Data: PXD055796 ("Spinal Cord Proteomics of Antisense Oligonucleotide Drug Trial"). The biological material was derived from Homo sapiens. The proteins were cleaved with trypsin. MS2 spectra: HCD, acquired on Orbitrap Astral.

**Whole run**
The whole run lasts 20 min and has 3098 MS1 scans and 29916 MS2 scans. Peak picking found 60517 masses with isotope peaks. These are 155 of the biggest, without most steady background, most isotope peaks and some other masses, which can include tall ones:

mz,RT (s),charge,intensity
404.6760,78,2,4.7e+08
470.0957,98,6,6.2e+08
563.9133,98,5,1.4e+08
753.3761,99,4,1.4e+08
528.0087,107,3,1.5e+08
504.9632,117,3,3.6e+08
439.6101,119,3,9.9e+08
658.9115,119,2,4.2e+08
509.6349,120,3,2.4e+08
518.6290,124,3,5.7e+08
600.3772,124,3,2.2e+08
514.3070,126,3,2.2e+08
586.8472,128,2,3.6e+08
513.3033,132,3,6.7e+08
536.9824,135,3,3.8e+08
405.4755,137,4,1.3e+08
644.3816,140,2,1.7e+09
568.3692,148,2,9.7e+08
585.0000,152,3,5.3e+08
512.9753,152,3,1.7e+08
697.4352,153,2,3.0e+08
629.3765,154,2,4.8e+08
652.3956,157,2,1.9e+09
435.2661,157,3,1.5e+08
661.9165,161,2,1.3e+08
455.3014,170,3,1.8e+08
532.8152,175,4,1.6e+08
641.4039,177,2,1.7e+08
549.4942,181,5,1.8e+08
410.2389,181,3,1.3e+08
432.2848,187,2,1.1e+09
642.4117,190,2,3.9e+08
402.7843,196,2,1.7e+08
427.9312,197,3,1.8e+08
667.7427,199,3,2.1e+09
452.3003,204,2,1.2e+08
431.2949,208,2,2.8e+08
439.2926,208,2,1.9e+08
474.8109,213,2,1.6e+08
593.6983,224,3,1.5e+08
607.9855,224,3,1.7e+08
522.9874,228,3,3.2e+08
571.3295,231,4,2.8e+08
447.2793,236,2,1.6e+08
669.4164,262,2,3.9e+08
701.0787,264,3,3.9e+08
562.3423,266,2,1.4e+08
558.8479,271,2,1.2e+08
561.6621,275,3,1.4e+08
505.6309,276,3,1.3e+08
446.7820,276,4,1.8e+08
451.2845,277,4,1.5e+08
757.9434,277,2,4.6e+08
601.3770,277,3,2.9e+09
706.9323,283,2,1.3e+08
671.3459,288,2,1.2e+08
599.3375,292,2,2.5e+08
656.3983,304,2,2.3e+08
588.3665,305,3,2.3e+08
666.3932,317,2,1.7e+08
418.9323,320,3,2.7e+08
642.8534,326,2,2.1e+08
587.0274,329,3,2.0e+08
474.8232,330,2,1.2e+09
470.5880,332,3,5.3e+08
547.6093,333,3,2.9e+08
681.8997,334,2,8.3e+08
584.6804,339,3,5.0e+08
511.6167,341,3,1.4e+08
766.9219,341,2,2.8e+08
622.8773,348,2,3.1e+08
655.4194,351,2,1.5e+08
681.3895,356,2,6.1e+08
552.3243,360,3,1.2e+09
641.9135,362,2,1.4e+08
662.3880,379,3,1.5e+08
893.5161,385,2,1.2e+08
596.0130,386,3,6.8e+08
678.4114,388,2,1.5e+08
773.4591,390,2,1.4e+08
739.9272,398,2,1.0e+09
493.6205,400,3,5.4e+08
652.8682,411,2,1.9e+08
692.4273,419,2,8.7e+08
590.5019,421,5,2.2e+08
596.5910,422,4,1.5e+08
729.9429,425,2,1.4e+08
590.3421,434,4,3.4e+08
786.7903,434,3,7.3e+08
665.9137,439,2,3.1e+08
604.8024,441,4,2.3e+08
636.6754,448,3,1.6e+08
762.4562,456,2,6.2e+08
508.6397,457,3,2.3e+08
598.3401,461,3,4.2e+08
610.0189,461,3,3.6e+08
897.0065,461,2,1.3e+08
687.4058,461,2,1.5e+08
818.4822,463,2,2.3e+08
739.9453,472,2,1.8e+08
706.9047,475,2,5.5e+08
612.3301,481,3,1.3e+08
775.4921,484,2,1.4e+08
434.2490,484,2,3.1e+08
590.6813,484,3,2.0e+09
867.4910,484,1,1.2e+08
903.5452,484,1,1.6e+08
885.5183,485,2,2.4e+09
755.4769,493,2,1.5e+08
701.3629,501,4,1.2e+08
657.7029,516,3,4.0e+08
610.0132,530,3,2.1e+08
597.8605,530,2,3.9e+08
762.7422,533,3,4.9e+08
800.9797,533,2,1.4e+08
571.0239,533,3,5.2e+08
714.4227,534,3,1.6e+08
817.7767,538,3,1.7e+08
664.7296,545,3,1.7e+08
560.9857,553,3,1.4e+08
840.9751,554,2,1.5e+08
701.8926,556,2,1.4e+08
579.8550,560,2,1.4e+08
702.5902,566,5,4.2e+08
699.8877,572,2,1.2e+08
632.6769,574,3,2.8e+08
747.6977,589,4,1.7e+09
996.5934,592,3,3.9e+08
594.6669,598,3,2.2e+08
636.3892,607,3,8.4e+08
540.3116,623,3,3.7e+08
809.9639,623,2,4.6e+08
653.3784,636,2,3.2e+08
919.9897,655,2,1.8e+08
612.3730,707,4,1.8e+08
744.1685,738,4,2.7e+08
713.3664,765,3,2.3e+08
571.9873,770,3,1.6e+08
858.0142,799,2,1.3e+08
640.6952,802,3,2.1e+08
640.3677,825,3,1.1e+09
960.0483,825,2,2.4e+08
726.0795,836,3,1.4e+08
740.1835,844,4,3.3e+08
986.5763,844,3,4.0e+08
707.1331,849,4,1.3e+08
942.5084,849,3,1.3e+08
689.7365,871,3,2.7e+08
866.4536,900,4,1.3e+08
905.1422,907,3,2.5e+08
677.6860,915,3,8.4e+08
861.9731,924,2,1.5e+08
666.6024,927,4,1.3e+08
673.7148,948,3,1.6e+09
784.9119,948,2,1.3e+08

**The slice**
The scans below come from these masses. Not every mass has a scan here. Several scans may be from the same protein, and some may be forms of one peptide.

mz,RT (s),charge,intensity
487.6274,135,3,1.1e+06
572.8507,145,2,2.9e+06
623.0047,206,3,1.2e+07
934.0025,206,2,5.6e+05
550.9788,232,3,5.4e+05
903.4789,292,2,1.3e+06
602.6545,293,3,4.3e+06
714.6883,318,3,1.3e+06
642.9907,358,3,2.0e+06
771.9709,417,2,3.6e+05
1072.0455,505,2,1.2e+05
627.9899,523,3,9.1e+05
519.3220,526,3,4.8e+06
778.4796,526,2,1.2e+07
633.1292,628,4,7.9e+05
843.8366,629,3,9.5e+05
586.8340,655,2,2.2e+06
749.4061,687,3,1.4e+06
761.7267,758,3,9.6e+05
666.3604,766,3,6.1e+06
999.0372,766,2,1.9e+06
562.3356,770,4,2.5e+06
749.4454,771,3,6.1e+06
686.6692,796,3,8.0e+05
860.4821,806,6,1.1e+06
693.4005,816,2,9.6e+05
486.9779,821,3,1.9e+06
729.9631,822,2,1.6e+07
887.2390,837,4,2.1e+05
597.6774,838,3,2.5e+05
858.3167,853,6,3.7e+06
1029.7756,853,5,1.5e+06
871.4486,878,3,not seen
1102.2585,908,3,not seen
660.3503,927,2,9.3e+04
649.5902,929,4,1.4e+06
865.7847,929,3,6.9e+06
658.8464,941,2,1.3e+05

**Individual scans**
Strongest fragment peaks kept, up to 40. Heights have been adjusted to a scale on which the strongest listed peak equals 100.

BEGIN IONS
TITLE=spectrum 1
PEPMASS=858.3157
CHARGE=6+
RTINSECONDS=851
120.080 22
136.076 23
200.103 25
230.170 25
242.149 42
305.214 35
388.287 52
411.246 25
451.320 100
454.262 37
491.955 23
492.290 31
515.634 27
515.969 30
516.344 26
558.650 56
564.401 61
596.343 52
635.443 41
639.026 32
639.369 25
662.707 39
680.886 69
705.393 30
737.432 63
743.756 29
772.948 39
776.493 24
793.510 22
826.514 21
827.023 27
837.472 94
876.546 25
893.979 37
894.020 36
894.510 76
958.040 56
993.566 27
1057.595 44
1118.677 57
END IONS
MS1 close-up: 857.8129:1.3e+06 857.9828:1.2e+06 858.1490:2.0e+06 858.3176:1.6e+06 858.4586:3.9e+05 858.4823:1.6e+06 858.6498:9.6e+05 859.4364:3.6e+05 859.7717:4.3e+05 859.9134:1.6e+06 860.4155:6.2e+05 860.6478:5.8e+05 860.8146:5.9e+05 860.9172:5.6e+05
Annotation:
136.076 Imm-Y
200.103 internal QA
242.149 internal LQ
305.214 tag ion
411.246 b5^3
451.320 y1
454.262 b6^3
491.955 b7^3
492.290 b7^3 isotope
515.634 b8^3
515.969 b8^3 isotope
558.650 b9^3
564.401 y2
596.343 b10^3
635.443 y3
639.026 b11^3
662.707 b12^3
680.886 b6^2
705.393 b13^3
737.432 b7^2
772.948 b8^2
776.493 y5-NH3
793.510 y5
826.514 y10^2
827.023 y10^2 isotope
837.472 b9^2
894.020 b10^2
958.040 b11^2
993.566 b12^2
1057.595 b13^2
1118.677 y8
Top candidate: (+304.21)-K(+304.21)VHEEEIAELQAQIQYAQISVEMDVTK(+304.21)PDLSAALK(+304.21) isolated at M+3
Estimated probability: 90%
Source protein: Neurofilament light polypeptide (NEFL, P07196)

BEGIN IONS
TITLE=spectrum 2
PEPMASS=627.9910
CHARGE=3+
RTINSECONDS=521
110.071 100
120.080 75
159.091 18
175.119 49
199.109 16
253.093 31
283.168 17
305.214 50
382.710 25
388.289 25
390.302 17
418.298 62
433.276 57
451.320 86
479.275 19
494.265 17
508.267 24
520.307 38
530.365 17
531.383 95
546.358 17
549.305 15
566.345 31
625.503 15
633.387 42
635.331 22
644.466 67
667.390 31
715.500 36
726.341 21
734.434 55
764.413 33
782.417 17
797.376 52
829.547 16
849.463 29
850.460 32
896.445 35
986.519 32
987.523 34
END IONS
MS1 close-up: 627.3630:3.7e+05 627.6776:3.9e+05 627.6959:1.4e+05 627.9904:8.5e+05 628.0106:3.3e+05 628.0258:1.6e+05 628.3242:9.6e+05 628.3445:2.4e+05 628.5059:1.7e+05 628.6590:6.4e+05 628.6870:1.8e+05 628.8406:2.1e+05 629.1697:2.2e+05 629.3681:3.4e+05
Annotation:
110.071 Imm-H
120.080 Imm-F
159.091 Imm-W
175.119 y1
305.214 tag ion
479.275 b2
508.267 y3
726.341 b4
734.434 y5
797.376 b5
849.463 y6
896.445 b6
986.519 y7
987.523 y7 isotope
Top candidate: (+304.21)-SSSC(+57.02)AVHDLIFWR
Estimated probability: 99%
Source protein: Isoform 3 of Reticulon-3 (RTN3, O95197-3) (or a close relative)

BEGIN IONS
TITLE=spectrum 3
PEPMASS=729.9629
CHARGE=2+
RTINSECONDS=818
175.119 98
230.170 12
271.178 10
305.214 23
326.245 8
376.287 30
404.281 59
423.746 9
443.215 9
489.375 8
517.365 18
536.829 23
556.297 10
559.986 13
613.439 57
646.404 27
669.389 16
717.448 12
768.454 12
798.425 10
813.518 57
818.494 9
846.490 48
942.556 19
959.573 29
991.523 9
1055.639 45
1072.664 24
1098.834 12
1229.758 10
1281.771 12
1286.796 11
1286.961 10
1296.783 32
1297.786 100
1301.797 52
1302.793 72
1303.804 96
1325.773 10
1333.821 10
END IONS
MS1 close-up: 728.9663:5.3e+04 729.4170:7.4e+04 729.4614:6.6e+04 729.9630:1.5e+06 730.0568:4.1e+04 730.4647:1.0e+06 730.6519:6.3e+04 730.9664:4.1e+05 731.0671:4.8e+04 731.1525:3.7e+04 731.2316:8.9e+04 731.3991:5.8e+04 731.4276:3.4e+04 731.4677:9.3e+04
Annotation:
175.119 y1
271.178 y2-NH3
305.214 tag ion
326.245 internal LLV
376.287 a1
404.281 b1
443.215 internal LEAE
489.375 a2
517.365 b2
613.439 y5
646.404 b3
717.448 b4
813.518 y7
818.494 a5
846.490 b5
942.556 y8
959.573 b6
1055.639 y9
1072.664 b7
Top candidate: (+304.21)-VLEAELLVLR
Estimated probability: 99%
Source protein: Neurofilament light polypeptide (NEFL, P07196)

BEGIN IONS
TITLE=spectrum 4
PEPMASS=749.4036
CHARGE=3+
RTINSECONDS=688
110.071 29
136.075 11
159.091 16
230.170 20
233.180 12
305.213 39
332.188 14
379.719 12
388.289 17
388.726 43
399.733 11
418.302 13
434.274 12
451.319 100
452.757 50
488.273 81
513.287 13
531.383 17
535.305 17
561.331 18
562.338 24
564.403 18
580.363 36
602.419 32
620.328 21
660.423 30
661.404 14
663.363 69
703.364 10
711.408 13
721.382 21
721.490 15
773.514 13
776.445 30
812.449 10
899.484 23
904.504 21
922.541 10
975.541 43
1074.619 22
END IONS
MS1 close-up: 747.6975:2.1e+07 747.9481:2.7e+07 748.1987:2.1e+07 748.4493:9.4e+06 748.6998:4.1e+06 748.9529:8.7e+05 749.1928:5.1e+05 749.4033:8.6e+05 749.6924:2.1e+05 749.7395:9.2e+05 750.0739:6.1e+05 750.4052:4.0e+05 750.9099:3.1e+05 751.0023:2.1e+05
Annotation:
305.213 tag ion
451.319 y1
535.305 b2
580.363 y2
663.363 b3
711.408 y3
776.445 b4
812.449 y4
899.484 y5
904.504 b5
975.541 b6
1074.619 b7
Top candidate: (+304.21)-TEQLQAVLC(+57.02)STMEK(+304.21)
Estimated probability: 99%
Source protein: WD repeat-containing protein 18 (WDR18, Q9BV38)

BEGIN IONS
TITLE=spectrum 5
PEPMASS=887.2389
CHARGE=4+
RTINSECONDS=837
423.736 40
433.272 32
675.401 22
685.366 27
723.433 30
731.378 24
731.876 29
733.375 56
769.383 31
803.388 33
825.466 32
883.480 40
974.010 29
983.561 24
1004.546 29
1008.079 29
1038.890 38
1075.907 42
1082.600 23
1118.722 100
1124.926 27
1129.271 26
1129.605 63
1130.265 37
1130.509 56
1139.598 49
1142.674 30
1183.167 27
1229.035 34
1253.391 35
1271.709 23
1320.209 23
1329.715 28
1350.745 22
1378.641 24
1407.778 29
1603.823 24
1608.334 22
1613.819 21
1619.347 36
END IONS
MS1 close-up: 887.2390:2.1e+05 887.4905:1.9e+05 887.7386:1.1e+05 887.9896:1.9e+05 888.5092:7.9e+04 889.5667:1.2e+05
Annotation:
433.272 b1
723.433 y13^3
733.375 b4
1271.709 y16^2
1350.745 y18^2
Top candidate: (+304.21)-QNADISAMQDTINK(+304.21)LENELRTTK(+304.21)
Estimated probability: 60%
Source protein: Neurofilament light polypeptide (NEFL, P07196), if the peptide is right

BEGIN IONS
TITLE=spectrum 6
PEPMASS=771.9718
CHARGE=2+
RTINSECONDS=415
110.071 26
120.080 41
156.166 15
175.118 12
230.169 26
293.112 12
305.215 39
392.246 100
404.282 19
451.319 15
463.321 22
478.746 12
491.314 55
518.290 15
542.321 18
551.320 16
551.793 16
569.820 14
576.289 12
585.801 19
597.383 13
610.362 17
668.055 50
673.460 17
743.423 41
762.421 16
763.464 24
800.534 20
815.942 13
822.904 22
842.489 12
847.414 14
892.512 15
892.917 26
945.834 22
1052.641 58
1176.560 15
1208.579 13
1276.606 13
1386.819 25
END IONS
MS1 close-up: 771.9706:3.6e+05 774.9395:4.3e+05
Annotation:
305.215 tag ion
392.246 b1
451.319 y1
463.321 a2
491.314 b2
743.423 y3
763.464 p-NH3^2
842.489 y4
1052.641 y6
Top candidate: (+304.21)-SVPIVYEK(+304.21)
Estimated probability: 98%
Source protein: Isoform 3 of Reticulon-3 (RTN3, O95197-3) (or a close relative)

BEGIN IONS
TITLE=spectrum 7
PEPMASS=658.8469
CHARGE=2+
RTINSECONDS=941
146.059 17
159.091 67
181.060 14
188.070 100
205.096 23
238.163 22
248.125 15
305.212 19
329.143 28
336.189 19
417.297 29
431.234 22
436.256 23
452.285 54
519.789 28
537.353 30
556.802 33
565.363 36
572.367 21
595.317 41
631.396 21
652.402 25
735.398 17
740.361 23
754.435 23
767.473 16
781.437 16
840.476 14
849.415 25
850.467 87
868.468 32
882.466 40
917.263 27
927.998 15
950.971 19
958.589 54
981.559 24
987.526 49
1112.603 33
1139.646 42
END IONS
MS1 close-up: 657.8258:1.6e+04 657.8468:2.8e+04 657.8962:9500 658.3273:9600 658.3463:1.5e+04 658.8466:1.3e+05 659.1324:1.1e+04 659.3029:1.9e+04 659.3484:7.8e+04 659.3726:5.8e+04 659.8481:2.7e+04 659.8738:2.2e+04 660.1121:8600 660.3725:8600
Annotation:
159.091 Imm-W
205.096 y1
305.212 tag ion
452.285 b1
565.363 b2
652.402 b3
781.437 b4
840.476 a5
850.467 b5-H2O
868.468 b5
981.559 b6
1112.603 b7
Top candidate: (+304.21)-FLSESLMW
Estimated probability: 99%
Source protein: Nck-associated protein 1 (NCKAP1, Q9Y2A7)

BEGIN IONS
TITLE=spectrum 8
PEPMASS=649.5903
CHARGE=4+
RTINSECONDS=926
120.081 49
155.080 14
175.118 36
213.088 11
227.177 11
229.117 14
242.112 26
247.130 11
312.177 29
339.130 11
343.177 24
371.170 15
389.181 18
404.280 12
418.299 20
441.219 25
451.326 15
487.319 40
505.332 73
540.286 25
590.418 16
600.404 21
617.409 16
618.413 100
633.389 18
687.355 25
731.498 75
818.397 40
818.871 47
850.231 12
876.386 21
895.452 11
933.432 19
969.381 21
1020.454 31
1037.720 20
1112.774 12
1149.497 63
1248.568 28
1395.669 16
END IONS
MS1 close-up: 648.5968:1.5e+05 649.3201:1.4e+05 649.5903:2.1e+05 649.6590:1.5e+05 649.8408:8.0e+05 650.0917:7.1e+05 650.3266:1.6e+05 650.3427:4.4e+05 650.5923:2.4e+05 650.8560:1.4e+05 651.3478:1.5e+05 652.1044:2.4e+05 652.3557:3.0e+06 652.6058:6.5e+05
Annotation:
120.081 Imm-F
155.080 internal PG
175.118 y1
213.088 internal DP
227.177 internal LL
229.117 internal LD
242.112 internal PGS
312.177 y2
389.181 internal PGSF
418.299 b1
441.219 y3
487.319 b2-H2O
505.332 b2
540.286 y4
590.418 a3
600.404 b3-H2O
618.413 b3
687.355 y5
731.498 b4
818.397 y6
818.871 y14^2
876.386 y15^2
1020.454 y8
1149.497 y9
1248.568 y10
Top candidate: (+304.21)-ISLLLDPGSFVESDMFVEHR
Estimated probability: 99%
Source protein: Propionyl-CoA carboxylase beta chain, mitochondrial (PCCB, P05166)

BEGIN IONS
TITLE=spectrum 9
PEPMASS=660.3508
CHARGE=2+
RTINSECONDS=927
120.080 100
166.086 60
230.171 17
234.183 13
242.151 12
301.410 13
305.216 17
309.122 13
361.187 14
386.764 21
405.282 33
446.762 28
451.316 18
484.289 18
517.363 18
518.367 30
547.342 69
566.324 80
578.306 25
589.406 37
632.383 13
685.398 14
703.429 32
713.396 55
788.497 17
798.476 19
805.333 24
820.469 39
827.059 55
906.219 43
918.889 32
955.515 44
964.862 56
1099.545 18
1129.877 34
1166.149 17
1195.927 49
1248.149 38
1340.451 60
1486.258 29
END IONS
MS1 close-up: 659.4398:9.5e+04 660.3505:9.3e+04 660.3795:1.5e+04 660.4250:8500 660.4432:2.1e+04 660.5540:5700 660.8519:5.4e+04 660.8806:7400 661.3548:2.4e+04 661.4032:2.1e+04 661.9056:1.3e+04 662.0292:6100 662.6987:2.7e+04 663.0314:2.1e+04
Annotation:
120.080 Imm-F
166.086 y1
305.216 tag ion
566.324 b2
685.398 a3
713.396 b3
955.515 b5
Top candidate: (+304.21)-FNFLEQAF
Estimated probability: 95%
Source protein: BTB/POZ domain-containing protein KCTD12 (KCTD12, Q96CX2)

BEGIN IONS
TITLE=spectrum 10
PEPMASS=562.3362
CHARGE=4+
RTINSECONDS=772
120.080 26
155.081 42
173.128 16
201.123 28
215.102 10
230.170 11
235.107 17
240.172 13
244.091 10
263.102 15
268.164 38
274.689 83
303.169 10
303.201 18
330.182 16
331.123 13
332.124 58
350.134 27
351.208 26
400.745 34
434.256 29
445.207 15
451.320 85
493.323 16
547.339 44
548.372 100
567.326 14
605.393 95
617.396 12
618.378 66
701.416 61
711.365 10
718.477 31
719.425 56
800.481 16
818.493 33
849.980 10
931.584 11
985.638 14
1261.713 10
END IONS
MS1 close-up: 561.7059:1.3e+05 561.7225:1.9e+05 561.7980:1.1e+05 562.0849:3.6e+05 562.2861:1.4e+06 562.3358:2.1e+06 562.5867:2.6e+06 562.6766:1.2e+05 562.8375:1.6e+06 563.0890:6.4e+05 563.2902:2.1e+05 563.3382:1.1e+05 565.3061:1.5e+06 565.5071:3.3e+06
Annotation:
155.081 internal PG
173.128 internal TV-CO
201.123 internal TV
244.091 internal DQ
268.164 internal PGL
274.689 y2^2
303.201 y3^2
331.123 internal SDQ
434.256 b1
451.320 y1
493.323 y7^2
547.339 b2
548.372 y2
605.393 y3
618.378 b3
701.416 b4-H2O
718.477 y4
719.425 b4
800.481 b5-H2O
818.493 b5
931.584 b6
985.638 y7
Top candidate: (+304.21)-ELATVLSDQPGLLGPK(+304.21)
Estimated probability: 99%
Source protein: Nck-associated protein 1 (NCKAP1, Q9Y2A7)

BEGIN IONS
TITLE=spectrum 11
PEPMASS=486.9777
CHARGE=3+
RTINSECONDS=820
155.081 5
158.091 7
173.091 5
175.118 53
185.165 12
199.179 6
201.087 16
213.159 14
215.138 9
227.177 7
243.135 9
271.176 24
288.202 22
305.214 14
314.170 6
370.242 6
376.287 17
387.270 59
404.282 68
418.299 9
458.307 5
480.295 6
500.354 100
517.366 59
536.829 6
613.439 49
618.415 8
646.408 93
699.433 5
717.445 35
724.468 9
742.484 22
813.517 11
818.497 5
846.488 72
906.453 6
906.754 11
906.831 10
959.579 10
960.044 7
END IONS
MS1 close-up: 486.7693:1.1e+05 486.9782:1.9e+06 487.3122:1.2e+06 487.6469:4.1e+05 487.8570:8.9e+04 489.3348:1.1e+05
Same neutral mass as scan 3, in a different charge state and at about the same time. Recurring here: scan 3's b2, b3, b4, b5, b6, y1, y5 and y7.
Annotation:
158.091 y1-NH3
173.091 internal EA-CO
175.118 y1
185.165 internal LV-CO
199.179 internal LL-CO
201.087 internal EA
213.159 internal LV
215.138 internal LE-CO
227.177 internal LL
243.135 internal LE
271.176 y2-NH3
288.202 y2
305.214 tag ion
314.170 internal LEA
370.242 y3-NH3
376.287 a1
387.270 y3
404.282 b1
500.354 y4
517.366 b2
613.439 y5
618.415 a3
646.408 b3
699.433 b4-H2O
717.445 b4
724.468 y6-H2O
742.484 y6
813.517 y7
818.497 a5
846.488 b5
959.579 b6
Top candidate: (+304.21)-VLEAELLVLR
Estimated probability: 99%
Source protein: Neurofilament light polypeptide (NEFL, P07196)

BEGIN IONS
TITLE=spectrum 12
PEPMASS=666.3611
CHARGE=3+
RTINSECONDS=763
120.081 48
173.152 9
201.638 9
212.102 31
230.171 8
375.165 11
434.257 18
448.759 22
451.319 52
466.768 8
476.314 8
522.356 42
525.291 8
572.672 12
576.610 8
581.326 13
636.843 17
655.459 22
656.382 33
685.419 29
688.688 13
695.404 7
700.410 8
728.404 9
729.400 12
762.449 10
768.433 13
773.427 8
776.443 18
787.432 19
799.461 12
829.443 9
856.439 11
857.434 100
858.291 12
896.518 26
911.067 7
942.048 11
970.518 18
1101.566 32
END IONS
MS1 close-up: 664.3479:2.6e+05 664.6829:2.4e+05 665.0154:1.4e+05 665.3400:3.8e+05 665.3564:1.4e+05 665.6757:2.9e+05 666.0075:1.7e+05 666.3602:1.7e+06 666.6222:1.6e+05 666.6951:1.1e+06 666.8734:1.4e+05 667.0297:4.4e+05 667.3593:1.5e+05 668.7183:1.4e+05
Annotation:
120.081 Imm-F
212.102 internal PN
375.165 internal PNY
434.257 b1
448.759 y5^2
451.319 y1
522.356 y2
581.326 b2
685.419 y3
799.461 y4
829.443 a4
857.434 b4
896.518 y5
970.518 b5
1101.566 b6
Top candidate: (+304.21)-EFFEIMPNYAK(+304.21)
Estimated probability: 99%
Source protein: Propionyl-CoA carboxylase beta chain, mitochondrial (PCCB, P05166)

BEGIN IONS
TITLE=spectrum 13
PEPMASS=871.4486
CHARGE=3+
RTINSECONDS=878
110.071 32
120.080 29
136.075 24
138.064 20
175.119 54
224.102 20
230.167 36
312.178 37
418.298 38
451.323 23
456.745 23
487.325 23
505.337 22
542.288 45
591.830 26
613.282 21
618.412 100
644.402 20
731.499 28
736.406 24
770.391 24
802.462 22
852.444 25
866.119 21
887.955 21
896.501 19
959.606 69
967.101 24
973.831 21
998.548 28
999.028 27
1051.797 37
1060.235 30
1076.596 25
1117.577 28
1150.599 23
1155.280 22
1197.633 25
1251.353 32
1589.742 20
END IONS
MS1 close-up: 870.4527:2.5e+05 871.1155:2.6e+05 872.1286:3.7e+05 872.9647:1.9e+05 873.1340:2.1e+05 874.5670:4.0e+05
Annotation:
110.071 Imm-H
120.080 Imm-F
175.119 y1
312.178 y2
418.298 b1
487.325 b2-H2O
505.337 b2
618.412 b3
731.499 b4
959.606 b6
Top candidate: (+304.21)-ISLLLDP(+15.99)GSFVESDMFVEHR isolated at M+1
Estimated probability: 40%
Not ruled out: (+304.21)-ISLLLDPGSFVESDM(+15.99)FVEHR isolated at M+1 (40%)
The fragments leave the site open.
Source protein: Propionyl-CoA carboxylase beta chain, mitochondrial (PCCB, P05166)

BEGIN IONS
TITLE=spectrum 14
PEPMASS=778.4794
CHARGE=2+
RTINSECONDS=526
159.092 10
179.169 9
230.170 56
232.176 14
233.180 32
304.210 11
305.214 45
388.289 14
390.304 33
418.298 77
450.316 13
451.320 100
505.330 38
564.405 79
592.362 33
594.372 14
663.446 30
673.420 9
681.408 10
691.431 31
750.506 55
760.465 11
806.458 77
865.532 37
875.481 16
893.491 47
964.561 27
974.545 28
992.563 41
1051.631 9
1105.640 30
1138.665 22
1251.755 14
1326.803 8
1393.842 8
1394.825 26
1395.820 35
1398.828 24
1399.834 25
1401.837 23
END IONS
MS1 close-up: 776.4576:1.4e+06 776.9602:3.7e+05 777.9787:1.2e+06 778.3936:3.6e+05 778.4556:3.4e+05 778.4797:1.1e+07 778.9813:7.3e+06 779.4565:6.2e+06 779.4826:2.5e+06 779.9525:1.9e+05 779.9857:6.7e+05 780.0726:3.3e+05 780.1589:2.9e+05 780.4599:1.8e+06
Annotation:
305.214 tag ion
390.304 a1
418.298 b1
451.320 y1
505.330 b2
564.405 y2
592.362 b3
673.420 b4-H2O
691.431 b4
750.506 y4
806.458 b5
865.532 y5
875.481 b6-H2O
893.491 b6
964.561 a7
974.545 b7-H2O
992.563 b7
1051.631 y7
1105.640 b8
1138.665 y8
Top candidate: (+304.21)-LSSVDSVLK(+304.21)
Estimated probability: 99%
Source protein: Nck-associated protein 1 (NCKAP1, Q9Y2A7)

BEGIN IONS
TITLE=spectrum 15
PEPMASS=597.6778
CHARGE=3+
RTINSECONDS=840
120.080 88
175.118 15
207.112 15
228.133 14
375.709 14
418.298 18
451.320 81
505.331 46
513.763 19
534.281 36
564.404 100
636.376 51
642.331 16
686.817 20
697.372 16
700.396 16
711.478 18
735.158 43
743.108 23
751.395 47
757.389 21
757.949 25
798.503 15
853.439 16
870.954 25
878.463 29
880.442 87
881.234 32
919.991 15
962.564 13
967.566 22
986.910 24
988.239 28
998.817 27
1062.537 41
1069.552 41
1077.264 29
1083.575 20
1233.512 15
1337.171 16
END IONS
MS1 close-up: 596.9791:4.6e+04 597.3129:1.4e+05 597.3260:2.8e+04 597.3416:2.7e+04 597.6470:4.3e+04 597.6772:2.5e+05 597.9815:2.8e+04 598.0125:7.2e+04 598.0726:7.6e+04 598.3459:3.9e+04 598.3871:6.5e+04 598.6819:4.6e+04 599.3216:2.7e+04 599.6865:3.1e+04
Annotation:
120.080 Imm-F
451.320 y1
505.331 b2
564.404 y2
636.376 b3
700.396 y9^2
711.478 y3
751.395 b4
798.503 y4
880.442 b5
Top candidate: (+304.21)-SLMDEISFLK(+304.21)
Estimated probability: 99%
Source protein: Neurofilament light polypeptide (NEFL, P07196)

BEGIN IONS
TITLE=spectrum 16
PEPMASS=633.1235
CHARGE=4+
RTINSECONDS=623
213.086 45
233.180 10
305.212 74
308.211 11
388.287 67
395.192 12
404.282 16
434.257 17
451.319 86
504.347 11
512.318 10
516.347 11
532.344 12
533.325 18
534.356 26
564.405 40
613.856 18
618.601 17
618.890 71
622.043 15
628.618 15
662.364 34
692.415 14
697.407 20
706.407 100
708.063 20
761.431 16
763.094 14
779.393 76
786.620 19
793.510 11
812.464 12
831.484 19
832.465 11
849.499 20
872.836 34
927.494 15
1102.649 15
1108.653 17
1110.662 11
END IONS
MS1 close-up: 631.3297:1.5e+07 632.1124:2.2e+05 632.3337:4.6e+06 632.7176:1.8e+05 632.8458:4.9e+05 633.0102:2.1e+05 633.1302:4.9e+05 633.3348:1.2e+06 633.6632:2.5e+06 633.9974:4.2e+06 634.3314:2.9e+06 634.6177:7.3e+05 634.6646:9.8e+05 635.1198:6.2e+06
Annotation:
305.212 tag ion
404.282 b1
451.319 y1
533.325 b2
564.405 y2
628.618 p-H2O^4
697.407 b7-H2O^2
706.407 b7^2
779.393 b4
793.510 y5
Top candidate: (+304.21)-VEMDVTK(+304.21)PDLSAALK(+304.21)
Estimated probability: 99%
Source protein: Neurofilament light polypeptide (NEFL, P07196)

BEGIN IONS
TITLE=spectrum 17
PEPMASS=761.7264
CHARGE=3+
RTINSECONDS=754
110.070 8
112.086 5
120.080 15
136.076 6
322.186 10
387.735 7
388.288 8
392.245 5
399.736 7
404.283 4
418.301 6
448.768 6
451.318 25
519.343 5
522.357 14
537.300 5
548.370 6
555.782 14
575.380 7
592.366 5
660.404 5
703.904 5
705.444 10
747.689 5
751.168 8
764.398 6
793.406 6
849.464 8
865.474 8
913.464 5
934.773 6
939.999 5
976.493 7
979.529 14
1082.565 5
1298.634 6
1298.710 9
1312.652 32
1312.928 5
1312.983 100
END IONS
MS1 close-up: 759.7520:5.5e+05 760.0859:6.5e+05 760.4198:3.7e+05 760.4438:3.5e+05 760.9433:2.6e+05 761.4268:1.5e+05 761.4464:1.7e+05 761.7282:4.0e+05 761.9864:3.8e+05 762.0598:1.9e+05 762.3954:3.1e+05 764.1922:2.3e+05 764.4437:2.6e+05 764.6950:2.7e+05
Annotation:
120.080 Imm-F
392.245 b1
451.318 y1
522.357 y2
592.366 b3
705.444 b4
849.464 y5-CH4SO
865.474 b5
913.464 y5
979.529 b6
Top candidate: (+304.21)-SLSLC(+57.02)NMFLDEM(+15.99)AK(+304.21)
Estimated probability: 99%
Source protein: Nck-associated protein 1 (NCKAP1, Q9Y2A7)

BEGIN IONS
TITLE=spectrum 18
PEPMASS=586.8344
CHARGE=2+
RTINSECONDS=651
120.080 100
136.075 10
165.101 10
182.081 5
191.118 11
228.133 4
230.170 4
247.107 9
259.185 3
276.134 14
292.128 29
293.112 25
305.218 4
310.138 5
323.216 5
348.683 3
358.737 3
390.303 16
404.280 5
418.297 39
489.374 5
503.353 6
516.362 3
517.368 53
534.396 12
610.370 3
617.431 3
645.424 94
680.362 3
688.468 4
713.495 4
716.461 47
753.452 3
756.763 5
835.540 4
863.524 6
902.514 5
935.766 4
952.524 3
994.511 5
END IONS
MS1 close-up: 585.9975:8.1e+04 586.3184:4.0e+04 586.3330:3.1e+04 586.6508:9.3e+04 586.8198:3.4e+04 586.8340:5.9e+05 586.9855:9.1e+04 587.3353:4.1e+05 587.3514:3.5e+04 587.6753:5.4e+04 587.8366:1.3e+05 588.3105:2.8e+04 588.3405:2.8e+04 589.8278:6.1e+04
Annotation:
120.080 Imm-F
136.075 Imm-Y
182.081 y1
228.133 internal VQ
276.134 internal FQ
292.128 y2-H2O
293.112 y2-NH3
310.138 y2
390.303 a1
418.297 b1
489.374 a2
517.368 b2
617.431 a3
645.424 b3
688.468 a4
716.461 b4
835.540 a5
863.524 b5
Top candidate: (+304.21)-LVQAFQY
Estimated probability: 99%
Source protein: Peroxiredoxin-2 (PRDX2, P32119) (or a close relative)

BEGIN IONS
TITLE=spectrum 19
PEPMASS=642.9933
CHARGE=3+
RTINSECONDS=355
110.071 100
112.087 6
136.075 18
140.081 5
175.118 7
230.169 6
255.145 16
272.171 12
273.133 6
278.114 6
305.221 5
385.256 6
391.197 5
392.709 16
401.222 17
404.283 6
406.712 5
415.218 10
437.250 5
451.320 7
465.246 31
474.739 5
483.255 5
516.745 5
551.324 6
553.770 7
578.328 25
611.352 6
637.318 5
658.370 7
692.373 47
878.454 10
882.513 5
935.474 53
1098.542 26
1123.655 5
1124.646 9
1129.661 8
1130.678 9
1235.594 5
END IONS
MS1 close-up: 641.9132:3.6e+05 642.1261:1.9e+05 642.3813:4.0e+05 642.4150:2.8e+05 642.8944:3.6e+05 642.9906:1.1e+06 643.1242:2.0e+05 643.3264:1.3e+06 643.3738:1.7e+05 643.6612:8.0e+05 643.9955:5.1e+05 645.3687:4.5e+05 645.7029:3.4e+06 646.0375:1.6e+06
Annotation:
110.071 Imm-H
112.087 Imm-R-NH3
136.075 Imm-Y
175.118 y1
255.145 y2-NH3
272.171 y2
278.114 internal YGG
385.256 y3
391.197 internal GGYL
415.218 b4^2
437.250 a1
465.246 b1
516.745 b6-NH3^2
553.770 b7^2
578.328 b2
637.318 p-NH3^3
658.370 y5
692.373 b3
878.454 y7
935.474 y8
1098.542 y9
1235.594 y10
Top candidate: (+304.21)-C(+57.02)INHYGGYLC(+57.02)LPR
Estimated probability: 99%
Source protein: EGF-containing fibulin-like extracellular matrix protein 2 (EFEMP2, O95967)

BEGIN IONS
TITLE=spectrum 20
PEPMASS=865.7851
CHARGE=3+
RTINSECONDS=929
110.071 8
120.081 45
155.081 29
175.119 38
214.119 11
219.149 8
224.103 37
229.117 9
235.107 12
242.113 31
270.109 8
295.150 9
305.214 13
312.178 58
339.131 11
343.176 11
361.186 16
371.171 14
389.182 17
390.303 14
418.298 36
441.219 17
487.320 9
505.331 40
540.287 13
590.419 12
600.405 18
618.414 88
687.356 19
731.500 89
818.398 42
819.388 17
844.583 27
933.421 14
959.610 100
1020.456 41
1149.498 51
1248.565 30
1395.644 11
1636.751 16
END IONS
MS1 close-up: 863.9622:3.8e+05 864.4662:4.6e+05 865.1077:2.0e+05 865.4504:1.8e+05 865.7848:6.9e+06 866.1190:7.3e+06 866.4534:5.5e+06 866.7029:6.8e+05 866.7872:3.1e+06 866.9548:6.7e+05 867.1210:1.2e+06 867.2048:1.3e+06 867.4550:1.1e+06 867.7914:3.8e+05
Same neutral mass as scan 8, at another charge and at about the same time. Recurring here: scan 8's y2, y3, y4, y5, y6, y8, y9 and y10.
Annotation:
110.071 Imm-H
120.081 Imm-F
155.081 internal PG
175.119 y1
224.103 internal PGS-H2O
229.117 internal LD
235.107 internal SF
242.113 internal PGS
270.109 internal DPG
295.150 y2-NH3
305.214 tag ion
312.178 y2
389.182 internal PGSF
390.303 a1
418.298 b1
441.219 y3
487.320 b2-H2O
505.331 b2
540.287 y4
590.419 a3
600.405 b3-H2O
618.414 b3
687.356 y5
731.500 b4
818.398 y6
844.583 b5
933.421 y7
959.610 b6
1020.456 y8
1149.498 y9
1248.565 y10
1395.644 y11
1636.751 y14
Top candidate: (+304.21)-ISLLLDPGSFVESDMFVEHR
Estimated probability: 99%
Source protein: Propionyl-CoA carboxylase beta chain, mitochondrial (PCCB, P05166)

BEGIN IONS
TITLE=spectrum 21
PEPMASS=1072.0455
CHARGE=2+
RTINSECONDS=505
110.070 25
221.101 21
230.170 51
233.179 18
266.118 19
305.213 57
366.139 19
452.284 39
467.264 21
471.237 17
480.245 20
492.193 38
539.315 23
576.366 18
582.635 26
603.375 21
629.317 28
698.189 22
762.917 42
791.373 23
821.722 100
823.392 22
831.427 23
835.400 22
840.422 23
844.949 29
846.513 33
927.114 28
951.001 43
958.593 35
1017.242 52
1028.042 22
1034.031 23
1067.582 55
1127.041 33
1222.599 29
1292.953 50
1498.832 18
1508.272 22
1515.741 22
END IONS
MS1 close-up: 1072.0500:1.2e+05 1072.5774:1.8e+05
Annotation:
305.213 tag ion
452.284 b1
539.315 b2
831.427 b4
Top candidate: (+304.21)-FSYEPYYSTSYK(+304.21)
Estimated probability: 35%
Source protein: Neurofilament light polypeptide (NEFL, P07196), if the peptide is right

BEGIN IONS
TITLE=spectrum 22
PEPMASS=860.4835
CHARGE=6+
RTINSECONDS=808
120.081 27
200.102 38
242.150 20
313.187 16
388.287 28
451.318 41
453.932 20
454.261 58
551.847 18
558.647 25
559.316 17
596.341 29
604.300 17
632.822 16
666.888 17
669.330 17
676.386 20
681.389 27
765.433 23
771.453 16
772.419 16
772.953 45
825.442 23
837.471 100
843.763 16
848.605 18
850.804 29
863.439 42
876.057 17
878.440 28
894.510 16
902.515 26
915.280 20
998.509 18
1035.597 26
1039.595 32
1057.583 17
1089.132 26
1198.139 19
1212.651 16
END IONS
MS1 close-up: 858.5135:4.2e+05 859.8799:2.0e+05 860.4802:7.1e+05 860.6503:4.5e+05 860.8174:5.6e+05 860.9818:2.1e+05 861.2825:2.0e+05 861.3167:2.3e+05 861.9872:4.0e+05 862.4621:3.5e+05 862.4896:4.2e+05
Annotation:
313.187 internal LQA
451.318 y1
454.261 b6^3
551.847 b4^2
558.647 b9^3
596.341 b10^3
772.953 b8^2
837.471 b9^2
876.057 y11^2
1057.583 b13^2
Top candidate: (+304.21)-K(+304.21)VHEEEIAELQAQIQYAQISVEM(+15.99)DVTK(+304.21)PDLSAALK(+304.21)
Estimated probability: 60%
Source protein: Neurofilament light polypeptide (NEFL, P07196), if the peptide is right

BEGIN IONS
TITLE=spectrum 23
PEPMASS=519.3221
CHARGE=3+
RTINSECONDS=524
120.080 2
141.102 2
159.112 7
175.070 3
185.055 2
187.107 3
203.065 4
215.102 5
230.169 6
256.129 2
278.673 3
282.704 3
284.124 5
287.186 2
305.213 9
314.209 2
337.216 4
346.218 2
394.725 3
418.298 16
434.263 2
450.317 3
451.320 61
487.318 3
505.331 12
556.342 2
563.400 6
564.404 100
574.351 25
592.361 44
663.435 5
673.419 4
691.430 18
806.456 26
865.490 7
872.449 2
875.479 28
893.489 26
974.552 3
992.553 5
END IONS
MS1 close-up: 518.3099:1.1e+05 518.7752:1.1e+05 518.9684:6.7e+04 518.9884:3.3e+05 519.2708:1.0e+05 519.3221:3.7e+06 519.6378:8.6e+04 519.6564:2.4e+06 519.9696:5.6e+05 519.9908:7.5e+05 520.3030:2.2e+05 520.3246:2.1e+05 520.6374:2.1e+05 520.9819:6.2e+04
The same neutral mass as scan 14, in a different charge state and at about the same time. Shared peaks include that scan's b2, b3, b4, b5, b6, b7, y1 and y2.
Annotation:
159.112 internal SV-CO
175.070 internal SS
185.055 internal DS-H2O
187.107 internal SV
203.065 internal DS
215.102 internal VD
282.704 y2^2
305.213 tag ion
418.298 b1
451.320 y1
487.318 b2-H2O
505.331 b2
564.404 y2
574.351 b3-H2O
592.361 b3
663.435 a4
673.419 b4-H2O
691.430 b4
806.456 b5
865.490 a6
875.479 b6-H2O
893.489 b6
974.552 b7-H2O
992.553 b7
Top candidate: (+304.21)-LSSVDSVLK(+304.21)
Estimated probability: 99%
Source protein: Nck-associated protein 1 (NCKAP1, Q9Y2A7)

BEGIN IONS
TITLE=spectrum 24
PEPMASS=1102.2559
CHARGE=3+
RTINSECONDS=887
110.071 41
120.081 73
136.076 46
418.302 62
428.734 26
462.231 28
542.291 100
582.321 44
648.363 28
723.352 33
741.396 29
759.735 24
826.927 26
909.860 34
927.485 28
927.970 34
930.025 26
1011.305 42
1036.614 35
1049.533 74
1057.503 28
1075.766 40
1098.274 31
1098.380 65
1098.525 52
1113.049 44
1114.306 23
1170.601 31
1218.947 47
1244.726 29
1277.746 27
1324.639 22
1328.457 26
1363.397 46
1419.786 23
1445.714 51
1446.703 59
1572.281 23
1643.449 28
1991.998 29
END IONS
Annotation:
120.081 Imm-F
136.076 Imm-Y
418.302 b1
462.231 y4
723.352 y13^2
1036.614 b6
1277.746 b8
1445.714 y13
Top candidate: (+304.21)-IITFEQQLPVSANLPPGYLNLNDAESR isolated at M+1
Estimated probability: 60%
Source protein: Dedicator of cytokinesis protein 11 (DOCK11, Q5JSL3), if the peptide is right

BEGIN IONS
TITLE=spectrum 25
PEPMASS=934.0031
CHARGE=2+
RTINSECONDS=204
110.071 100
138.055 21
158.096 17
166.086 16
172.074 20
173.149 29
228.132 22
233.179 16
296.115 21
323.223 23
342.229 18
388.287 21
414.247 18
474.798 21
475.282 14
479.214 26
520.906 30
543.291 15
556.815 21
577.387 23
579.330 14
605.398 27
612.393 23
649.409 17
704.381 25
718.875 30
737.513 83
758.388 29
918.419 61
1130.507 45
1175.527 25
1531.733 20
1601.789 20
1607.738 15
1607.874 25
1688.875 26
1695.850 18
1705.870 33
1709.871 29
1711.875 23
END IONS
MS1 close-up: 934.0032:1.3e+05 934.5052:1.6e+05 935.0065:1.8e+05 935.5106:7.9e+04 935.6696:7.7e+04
Annotation:
414.247 y4-H2O
737.513 b1
758.388 y6
918.419 y7
1130.507 y9
Top candidate: (+304.21)-K(+304.21)PDC(+57.02)YYSIGR
Estimated probability: 90%
Source protein: Carboxypeptidase M (CPM, P14384)

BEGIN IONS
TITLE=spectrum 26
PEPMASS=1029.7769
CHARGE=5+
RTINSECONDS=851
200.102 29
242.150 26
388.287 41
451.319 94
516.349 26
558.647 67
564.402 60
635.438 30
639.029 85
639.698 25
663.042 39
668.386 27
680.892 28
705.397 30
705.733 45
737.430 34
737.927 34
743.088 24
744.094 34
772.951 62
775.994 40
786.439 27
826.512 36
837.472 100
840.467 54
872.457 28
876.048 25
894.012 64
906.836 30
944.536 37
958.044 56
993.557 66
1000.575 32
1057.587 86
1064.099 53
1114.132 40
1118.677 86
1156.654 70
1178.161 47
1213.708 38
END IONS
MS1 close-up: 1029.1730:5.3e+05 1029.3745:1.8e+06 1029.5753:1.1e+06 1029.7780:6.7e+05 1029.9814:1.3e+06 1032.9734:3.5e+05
Annotation:
200.102 internal QA
242.150 internal LQ
451.319 y1
558.647 b9^3
564.402 y2
635.438 y3
639.029 b11^3
680.892 b6^2
705.397 b13^3
705.733 b13^3 isotope
737.430 b7^2
737.927 b7^2 isotope
743.088 b14^3
772.951 b8^2
775.994 y9^2
826.512 y10^2
837.472 b9^2
876.048 y11^2
894.012 b10^2
958.044 b11^2
993.557 b12^2
1057.587 b13^2
1114.132 b14^2
1118.677 y8
1156.654 y16^2
1178.161 b15^2
1213.708 b5-H2O
Top candidate: (+304.21)-K(+304.21)VHEEEIAELQAQIQYAQISVEMDVTK(+304.21)PDLSAALK(+304.21) isolated at M+3
Estimated probability: 98%
Source protein: Neurofilament light polypeptide (NEFL, P07196)

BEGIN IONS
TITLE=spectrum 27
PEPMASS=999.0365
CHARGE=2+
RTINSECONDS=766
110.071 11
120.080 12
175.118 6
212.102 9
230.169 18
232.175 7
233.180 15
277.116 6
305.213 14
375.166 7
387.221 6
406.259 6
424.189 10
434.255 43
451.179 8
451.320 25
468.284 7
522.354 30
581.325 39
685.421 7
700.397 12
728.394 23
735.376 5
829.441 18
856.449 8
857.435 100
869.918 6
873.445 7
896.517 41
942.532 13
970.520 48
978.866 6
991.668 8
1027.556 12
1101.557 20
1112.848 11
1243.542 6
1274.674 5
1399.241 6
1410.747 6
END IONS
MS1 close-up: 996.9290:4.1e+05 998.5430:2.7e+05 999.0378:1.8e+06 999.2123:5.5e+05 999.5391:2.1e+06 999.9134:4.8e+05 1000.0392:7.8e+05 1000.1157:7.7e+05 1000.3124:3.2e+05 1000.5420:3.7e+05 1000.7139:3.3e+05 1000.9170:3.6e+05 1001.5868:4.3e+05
The same neutral mass as scan 12, in a different charge state and at about the same time. The peaks in common include that scan's b2, b4, b5, b6, y1, y2, y3 and y5.
Annotation:
120.080 Imm-F
212.102 internal PN
277.116 internal FE
305.213 tag ion
375.166 internal PNY
406.259 a1
424.189 internal FFE
434.255 b1
451.320 y1
522.354 y2
581.325 b2
685.421 y3
700.397 a3
728.394 b3
829.441 a4
857.435 b4
896.517 y5
970.520 b5
1027.556 y6
1101.557 b6
Top candidate: (+304.21)-EFFEIMPNYAK(+304.21)
Estimated probability: 99%
Source protein: Propionyl-CoA carboxylase beta chain, mitochondrial (PCCB, P05166)

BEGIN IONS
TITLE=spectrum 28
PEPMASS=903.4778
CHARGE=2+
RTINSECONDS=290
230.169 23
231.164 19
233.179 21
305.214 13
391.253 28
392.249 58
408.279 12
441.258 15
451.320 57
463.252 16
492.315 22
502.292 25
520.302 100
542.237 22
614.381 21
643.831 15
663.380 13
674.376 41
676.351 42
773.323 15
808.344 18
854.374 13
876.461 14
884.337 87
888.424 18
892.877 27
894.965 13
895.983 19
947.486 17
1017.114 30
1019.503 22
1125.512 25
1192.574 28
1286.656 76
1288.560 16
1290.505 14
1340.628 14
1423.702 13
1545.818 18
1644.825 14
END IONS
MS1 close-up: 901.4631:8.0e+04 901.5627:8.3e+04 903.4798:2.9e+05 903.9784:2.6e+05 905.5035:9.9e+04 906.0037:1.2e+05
Annotation:
305.214 tag ion
392.249 b1
451.320 y1
492.315 a2
502.292 b2-H2O
520.302 b2
542.237 internal PGLC(+57.02)N
614.381 y2
643.831 y8^2
674.376 b4
894.965 p-NH3^2
947.486 b6
1019.503 y5
1192.574 b8
1286.656 y8
Top candidate: (+304.21)-SQPGLC(+57.02)NMYK(+304.21)
Estimated probability: 99%
Source protein: Isoform 3 of Myelin basic protein (MBP, P02686-3)

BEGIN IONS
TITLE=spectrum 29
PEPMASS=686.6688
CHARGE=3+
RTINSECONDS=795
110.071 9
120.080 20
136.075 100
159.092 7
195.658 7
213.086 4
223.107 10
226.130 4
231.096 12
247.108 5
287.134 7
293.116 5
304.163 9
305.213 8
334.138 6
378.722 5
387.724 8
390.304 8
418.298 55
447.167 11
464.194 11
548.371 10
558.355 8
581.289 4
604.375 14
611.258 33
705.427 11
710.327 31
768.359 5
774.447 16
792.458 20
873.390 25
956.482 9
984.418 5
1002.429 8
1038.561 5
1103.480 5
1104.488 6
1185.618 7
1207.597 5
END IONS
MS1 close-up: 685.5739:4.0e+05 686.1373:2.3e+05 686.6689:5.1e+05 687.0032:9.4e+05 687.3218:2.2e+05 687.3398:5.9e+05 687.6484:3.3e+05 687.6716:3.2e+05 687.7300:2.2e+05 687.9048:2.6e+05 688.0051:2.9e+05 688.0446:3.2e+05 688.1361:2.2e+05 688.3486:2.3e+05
Annotation:
120.080 Imm-F
136.075 Imm-Y
159.092 Imm-W
213.086 internal TE-H2O
231.096 internal TE
287.134 y2-NH3
304.163 y2
305.213 tag ion
390.304 a1
418.298 b1
447.167 y3-NH3
464.194 y3
604.375 b2
611.258 y4
705.427 b3
710.327 y5
774.447 b4-H2O
792.458 b4
873.390 y6
984.418 y7-H2O
1002.429 y7
1038.561 b6-H2O
1103.480 y8
1104.488 y8 isotope
1185.618 b7
Top candidate: (+304.21)-IWTSYTEYVFC(+57.02)RE
Estimated probability: 99%
Source protein: BTB/POZ domain-containing protein KCTD12 (KCTD12, Q96CX2)

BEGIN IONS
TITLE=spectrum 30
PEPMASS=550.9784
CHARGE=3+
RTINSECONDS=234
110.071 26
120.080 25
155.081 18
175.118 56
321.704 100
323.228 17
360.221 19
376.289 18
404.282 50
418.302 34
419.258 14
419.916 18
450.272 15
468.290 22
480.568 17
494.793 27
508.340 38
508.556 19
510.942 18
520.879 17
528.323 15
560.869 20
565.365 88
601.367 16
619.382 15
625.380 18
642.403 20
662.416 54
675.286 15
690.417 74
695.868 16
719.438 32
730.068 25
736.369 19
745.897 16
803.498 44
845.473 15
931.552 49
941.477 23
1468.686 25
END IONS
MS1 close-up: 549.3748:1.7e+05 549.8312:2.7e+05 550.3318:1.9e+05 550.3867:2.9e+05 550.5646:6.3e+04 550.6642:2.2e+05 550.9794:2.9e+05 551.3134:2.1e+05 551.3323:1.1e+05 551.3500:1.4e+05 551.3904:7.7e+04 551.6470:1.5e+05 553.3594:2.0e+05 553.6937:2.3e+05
Annotation:
120.080 Imm-F
175.118 y1
321.704 y5^2
418.302 b1
468.290 internal PTLR
528.323 y4-NH3
565.365 b2
625.380 y5-NH3
642.403 y5
941.477 y8-NH3
Top candidate: (+304.21)-LFQSNDPTLRR
Estimated probability: 90%
Source protein: Coatomer subunit gamma-1 (COPG1, Q9Y678)
Probably co-isolated: (+304.21)-NVTAIQGPGGK(+304.21), charge 3, m/z 550.66; its peaks: y2 508.340, y4 662.416, y5 719.438, b5 803.498, b6 931.552

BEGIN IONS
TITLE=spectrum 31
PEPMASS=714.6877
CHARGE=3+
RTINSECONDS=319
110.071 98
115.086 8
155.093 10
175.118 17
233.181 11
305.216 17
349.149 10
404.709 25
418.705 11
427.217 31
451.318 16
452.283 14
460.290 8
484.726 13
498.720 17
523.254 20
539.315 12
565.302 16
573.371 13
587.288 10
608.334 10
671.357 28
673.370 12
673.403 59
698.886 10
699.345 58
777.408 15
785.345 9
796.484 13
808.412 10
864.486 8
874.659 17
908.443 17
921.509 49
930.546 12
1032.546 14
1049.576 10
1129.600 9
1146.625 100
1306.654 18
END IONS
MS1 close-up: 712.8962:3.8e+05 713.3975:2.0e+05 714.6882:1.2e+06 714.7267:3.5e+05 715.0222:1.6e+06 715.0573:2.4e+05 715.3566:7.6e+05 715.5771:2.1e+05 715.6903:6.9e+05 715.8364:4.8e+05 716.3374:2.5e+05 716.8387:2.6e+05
Annotation:
110.071 Imm-H
175.118 y1
305.216 tag ion
349.149 internal QGY
418.705 b4^2
452.283 b1
460.290 y4
498.720 b5^2
539.315 b2
565.302 y10-NH3^2
573.371 y5
699.345 b3
785.345 b10^2
864.486 y7
921.509 y8
1032.546 y9-NH3
1049.576 y9
1129.600 y10-NH3
1146.625 y10
1306.654 y11
Top candidate: (+304.21)-FSC(+57.02)HC(+57.02)PQGYQLLATR
Estimated probability: 99%
Source protein: EGF-containing fibulin-like extracellular matrix protein 2 (EFEMP2, O95967)

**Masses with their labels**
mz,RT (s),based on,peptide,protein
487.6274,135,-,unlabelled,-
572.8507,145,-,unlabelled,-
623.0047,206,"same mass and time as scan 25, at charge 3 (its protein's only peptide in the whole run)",(+304.21)-K(+304.21)PDC(+57.02)YYSIGR,CPM (rests on one peptide)
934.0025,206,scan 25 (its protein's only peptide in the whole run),(+304.21)-K(+304.21)PDC(+57.02)YYSIGR,CPM (rests on one peptide)
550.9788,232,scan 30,(+304.21)-LFQSNDPTLRR,COPG1
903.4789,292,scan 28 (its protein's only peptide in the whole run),(+304.21)-SQPGLC(+57.02)NMYK(+304.21),MBP (rests on one peptide)
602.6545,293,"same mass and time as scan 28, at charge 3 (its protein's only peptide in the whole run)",(+304.21)-SQPGLC(+57.02)NMYK(+304.21),MBP (rests on one peptide)
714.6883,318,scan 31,(+304.21)-FSC(+57.02)HC(+57.02)PQGYQLLATR,EFEMP2
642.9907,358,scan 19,(+304.21)-C(+57.02)INHYGGYLC(+57.02)LPR,EFEMP2
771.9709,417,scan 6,(+304.21)-SVPIVYEK(+304.21),RTN3 (or a close relative)
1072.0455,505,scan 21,(+304.21)-FSYEPYYSTSYK(+304.21) (only a guess),"NEFL, if the peptide is right"
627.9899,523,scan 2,(+304.21)-SSSC(+57.02)AVHDLIFWR,RTN3 (or a close relative)
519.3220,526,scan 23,(+304.21)-LSSVDSVLK(+304.21),NCKAP1
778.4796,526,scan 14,(+304.21)-LSSVDSVLK(+304.21),NCKAP1
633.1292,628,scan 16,(+304.21)-VEMDVTK(+304.21)PDLSAALK(+304.21),NEFL
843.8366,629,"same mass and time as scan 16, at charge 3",(+304.21)-VEMDVTK(+304.21)PDLSAALK(+304.21),NEFL
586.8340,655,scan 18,(+304.21)-LVQAFQY,PRDX2 (or a close relative)
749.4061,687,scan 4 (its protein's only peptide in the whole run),(+304.21)-TEQLQAVLC(+57.02)STMEK(+304.21),WDR18 (rests on one peptide)
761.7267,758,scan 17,(+304.21)-SLSLC(+57.02)NMFLDEM(+15.99)AK(+304.21),NCKAP1
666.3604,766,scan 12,(+304.21)-EFFEIMPNYAK(+304.21),PCCB
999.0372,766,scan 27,(+304.21)-EFFEIMPNYAK(+304.21),PCCB
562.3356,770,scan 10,(+304.21)-ELATVLSDQPGLLGPK(+304.21),NCKAP1
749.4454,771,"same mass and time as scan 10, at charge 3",(+304.21)-ELATVLSDQPGLLGPK(+304.21),NCKAP1
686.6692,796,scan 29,(+304.21)-IWTSYTEYVFC(+57.02)RE,KCTD12
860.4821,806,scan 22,(+304.21)-K(+304.21)VHEEEIAELQAQIQYAQISVEM(+15.99)DVTK(+304.21)PDLSAALK(+304.21) (uncertain),"NEFL, if the peptide is right"
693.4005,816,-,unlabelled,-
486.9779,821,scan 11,(+304.21)-VLEAELLVLR,NEFL
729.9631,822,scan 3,(+304.21)-VLEAELLVLR,NEFL
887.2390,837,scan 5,(+304.21)-QNADISAMQDTINK(+304.21)LENELRTTK(+304.21) (uncertain),"NEFL, if the peptide is right"
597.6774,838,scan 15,(+304.21)-SLMDEISFLK(+304.21),NEFL
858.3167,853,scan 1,(+304.21)-K(+304.21)VHEEEIAELQAQIQYAQISVEMDVTK(+304.21)PDLSAALK(+304.21) isolated at M+3,NEFL
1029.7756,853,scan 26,(+304.21)-K(+304.21)VHEEEIAELQAQIQYAQISVEMDVTK(+304.21)PDLSAALK(+304.21) isolated at M+3,NEFL
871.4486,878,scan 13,(+304.21)-ISLLLDP(+15.99)GSFVESDMFVEHR isolated at M+1 (site uncertain),PCCB
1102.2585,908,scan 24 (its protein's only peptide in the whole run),(+304.21)-IITFEQQLPVSANLPPGYLNLNDAESR isolated at M+1 (uncertain),"DOCK11, if the peptide is right (rests on one peptide)"
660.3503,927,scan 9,(+304.21)-FNFLEQAF,KCTD12
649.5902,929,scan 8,(+304.21)-ISLLLDPGSFVESDMFVEHR,PCCB
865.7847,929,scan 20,(+304.21)-ISLLLDPGSFVESDMFVEHR,PCCB
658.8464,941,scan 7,(+304.21)-FLSESLMW,NCKAP1

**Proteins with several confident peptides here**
- Scans 1, 3, 11, 15, 16 and 26: 4 peptides of Neurofilament light polypeptide (NEFL, P07196). These scans cover residues 117-126 and 215-259 of its 543 residues. Scans 5, 21 and 22 may belong here too.
- Scans 2 and 6: 2 peptides of Isoform 3 of Reticulon-3 (RTN3, O95197-3). These scans cover residues 43-55 and 193-200 of its 236 residues. Each could also come from a close relative.
- Scans 7, 10, 14, 17 and 23: 4 peptides of Nck-associated protein 1 (NCKAP1, Q9Y2A7). These scans cover residues 352-367, 595-608, 850-857 and 897-905 of its 1128 residues.
- Scans 8, 12, 13, 20 and 27: 2 peptides of Propionyl-CoA carboxylase beta chain, mitochondrial (PCCB, P05166). These scans cover residues 70-89 and 328-338 of its 539 residues.
- Scans 9 and 29: 2 peptides of BTB/POZ domain-containing protein KCTD12 (KCTD12, Q96CX2). These scans cover residues 274-281 and 313-325 of its 325 residues.
- Scans 19 and 31: 2 peptides of EGF-containing fibulin-like extracellular matrix protein 2 (EFEMP2, O95967). These scans cover residues 71-83 and 265-279 of its 443 residues.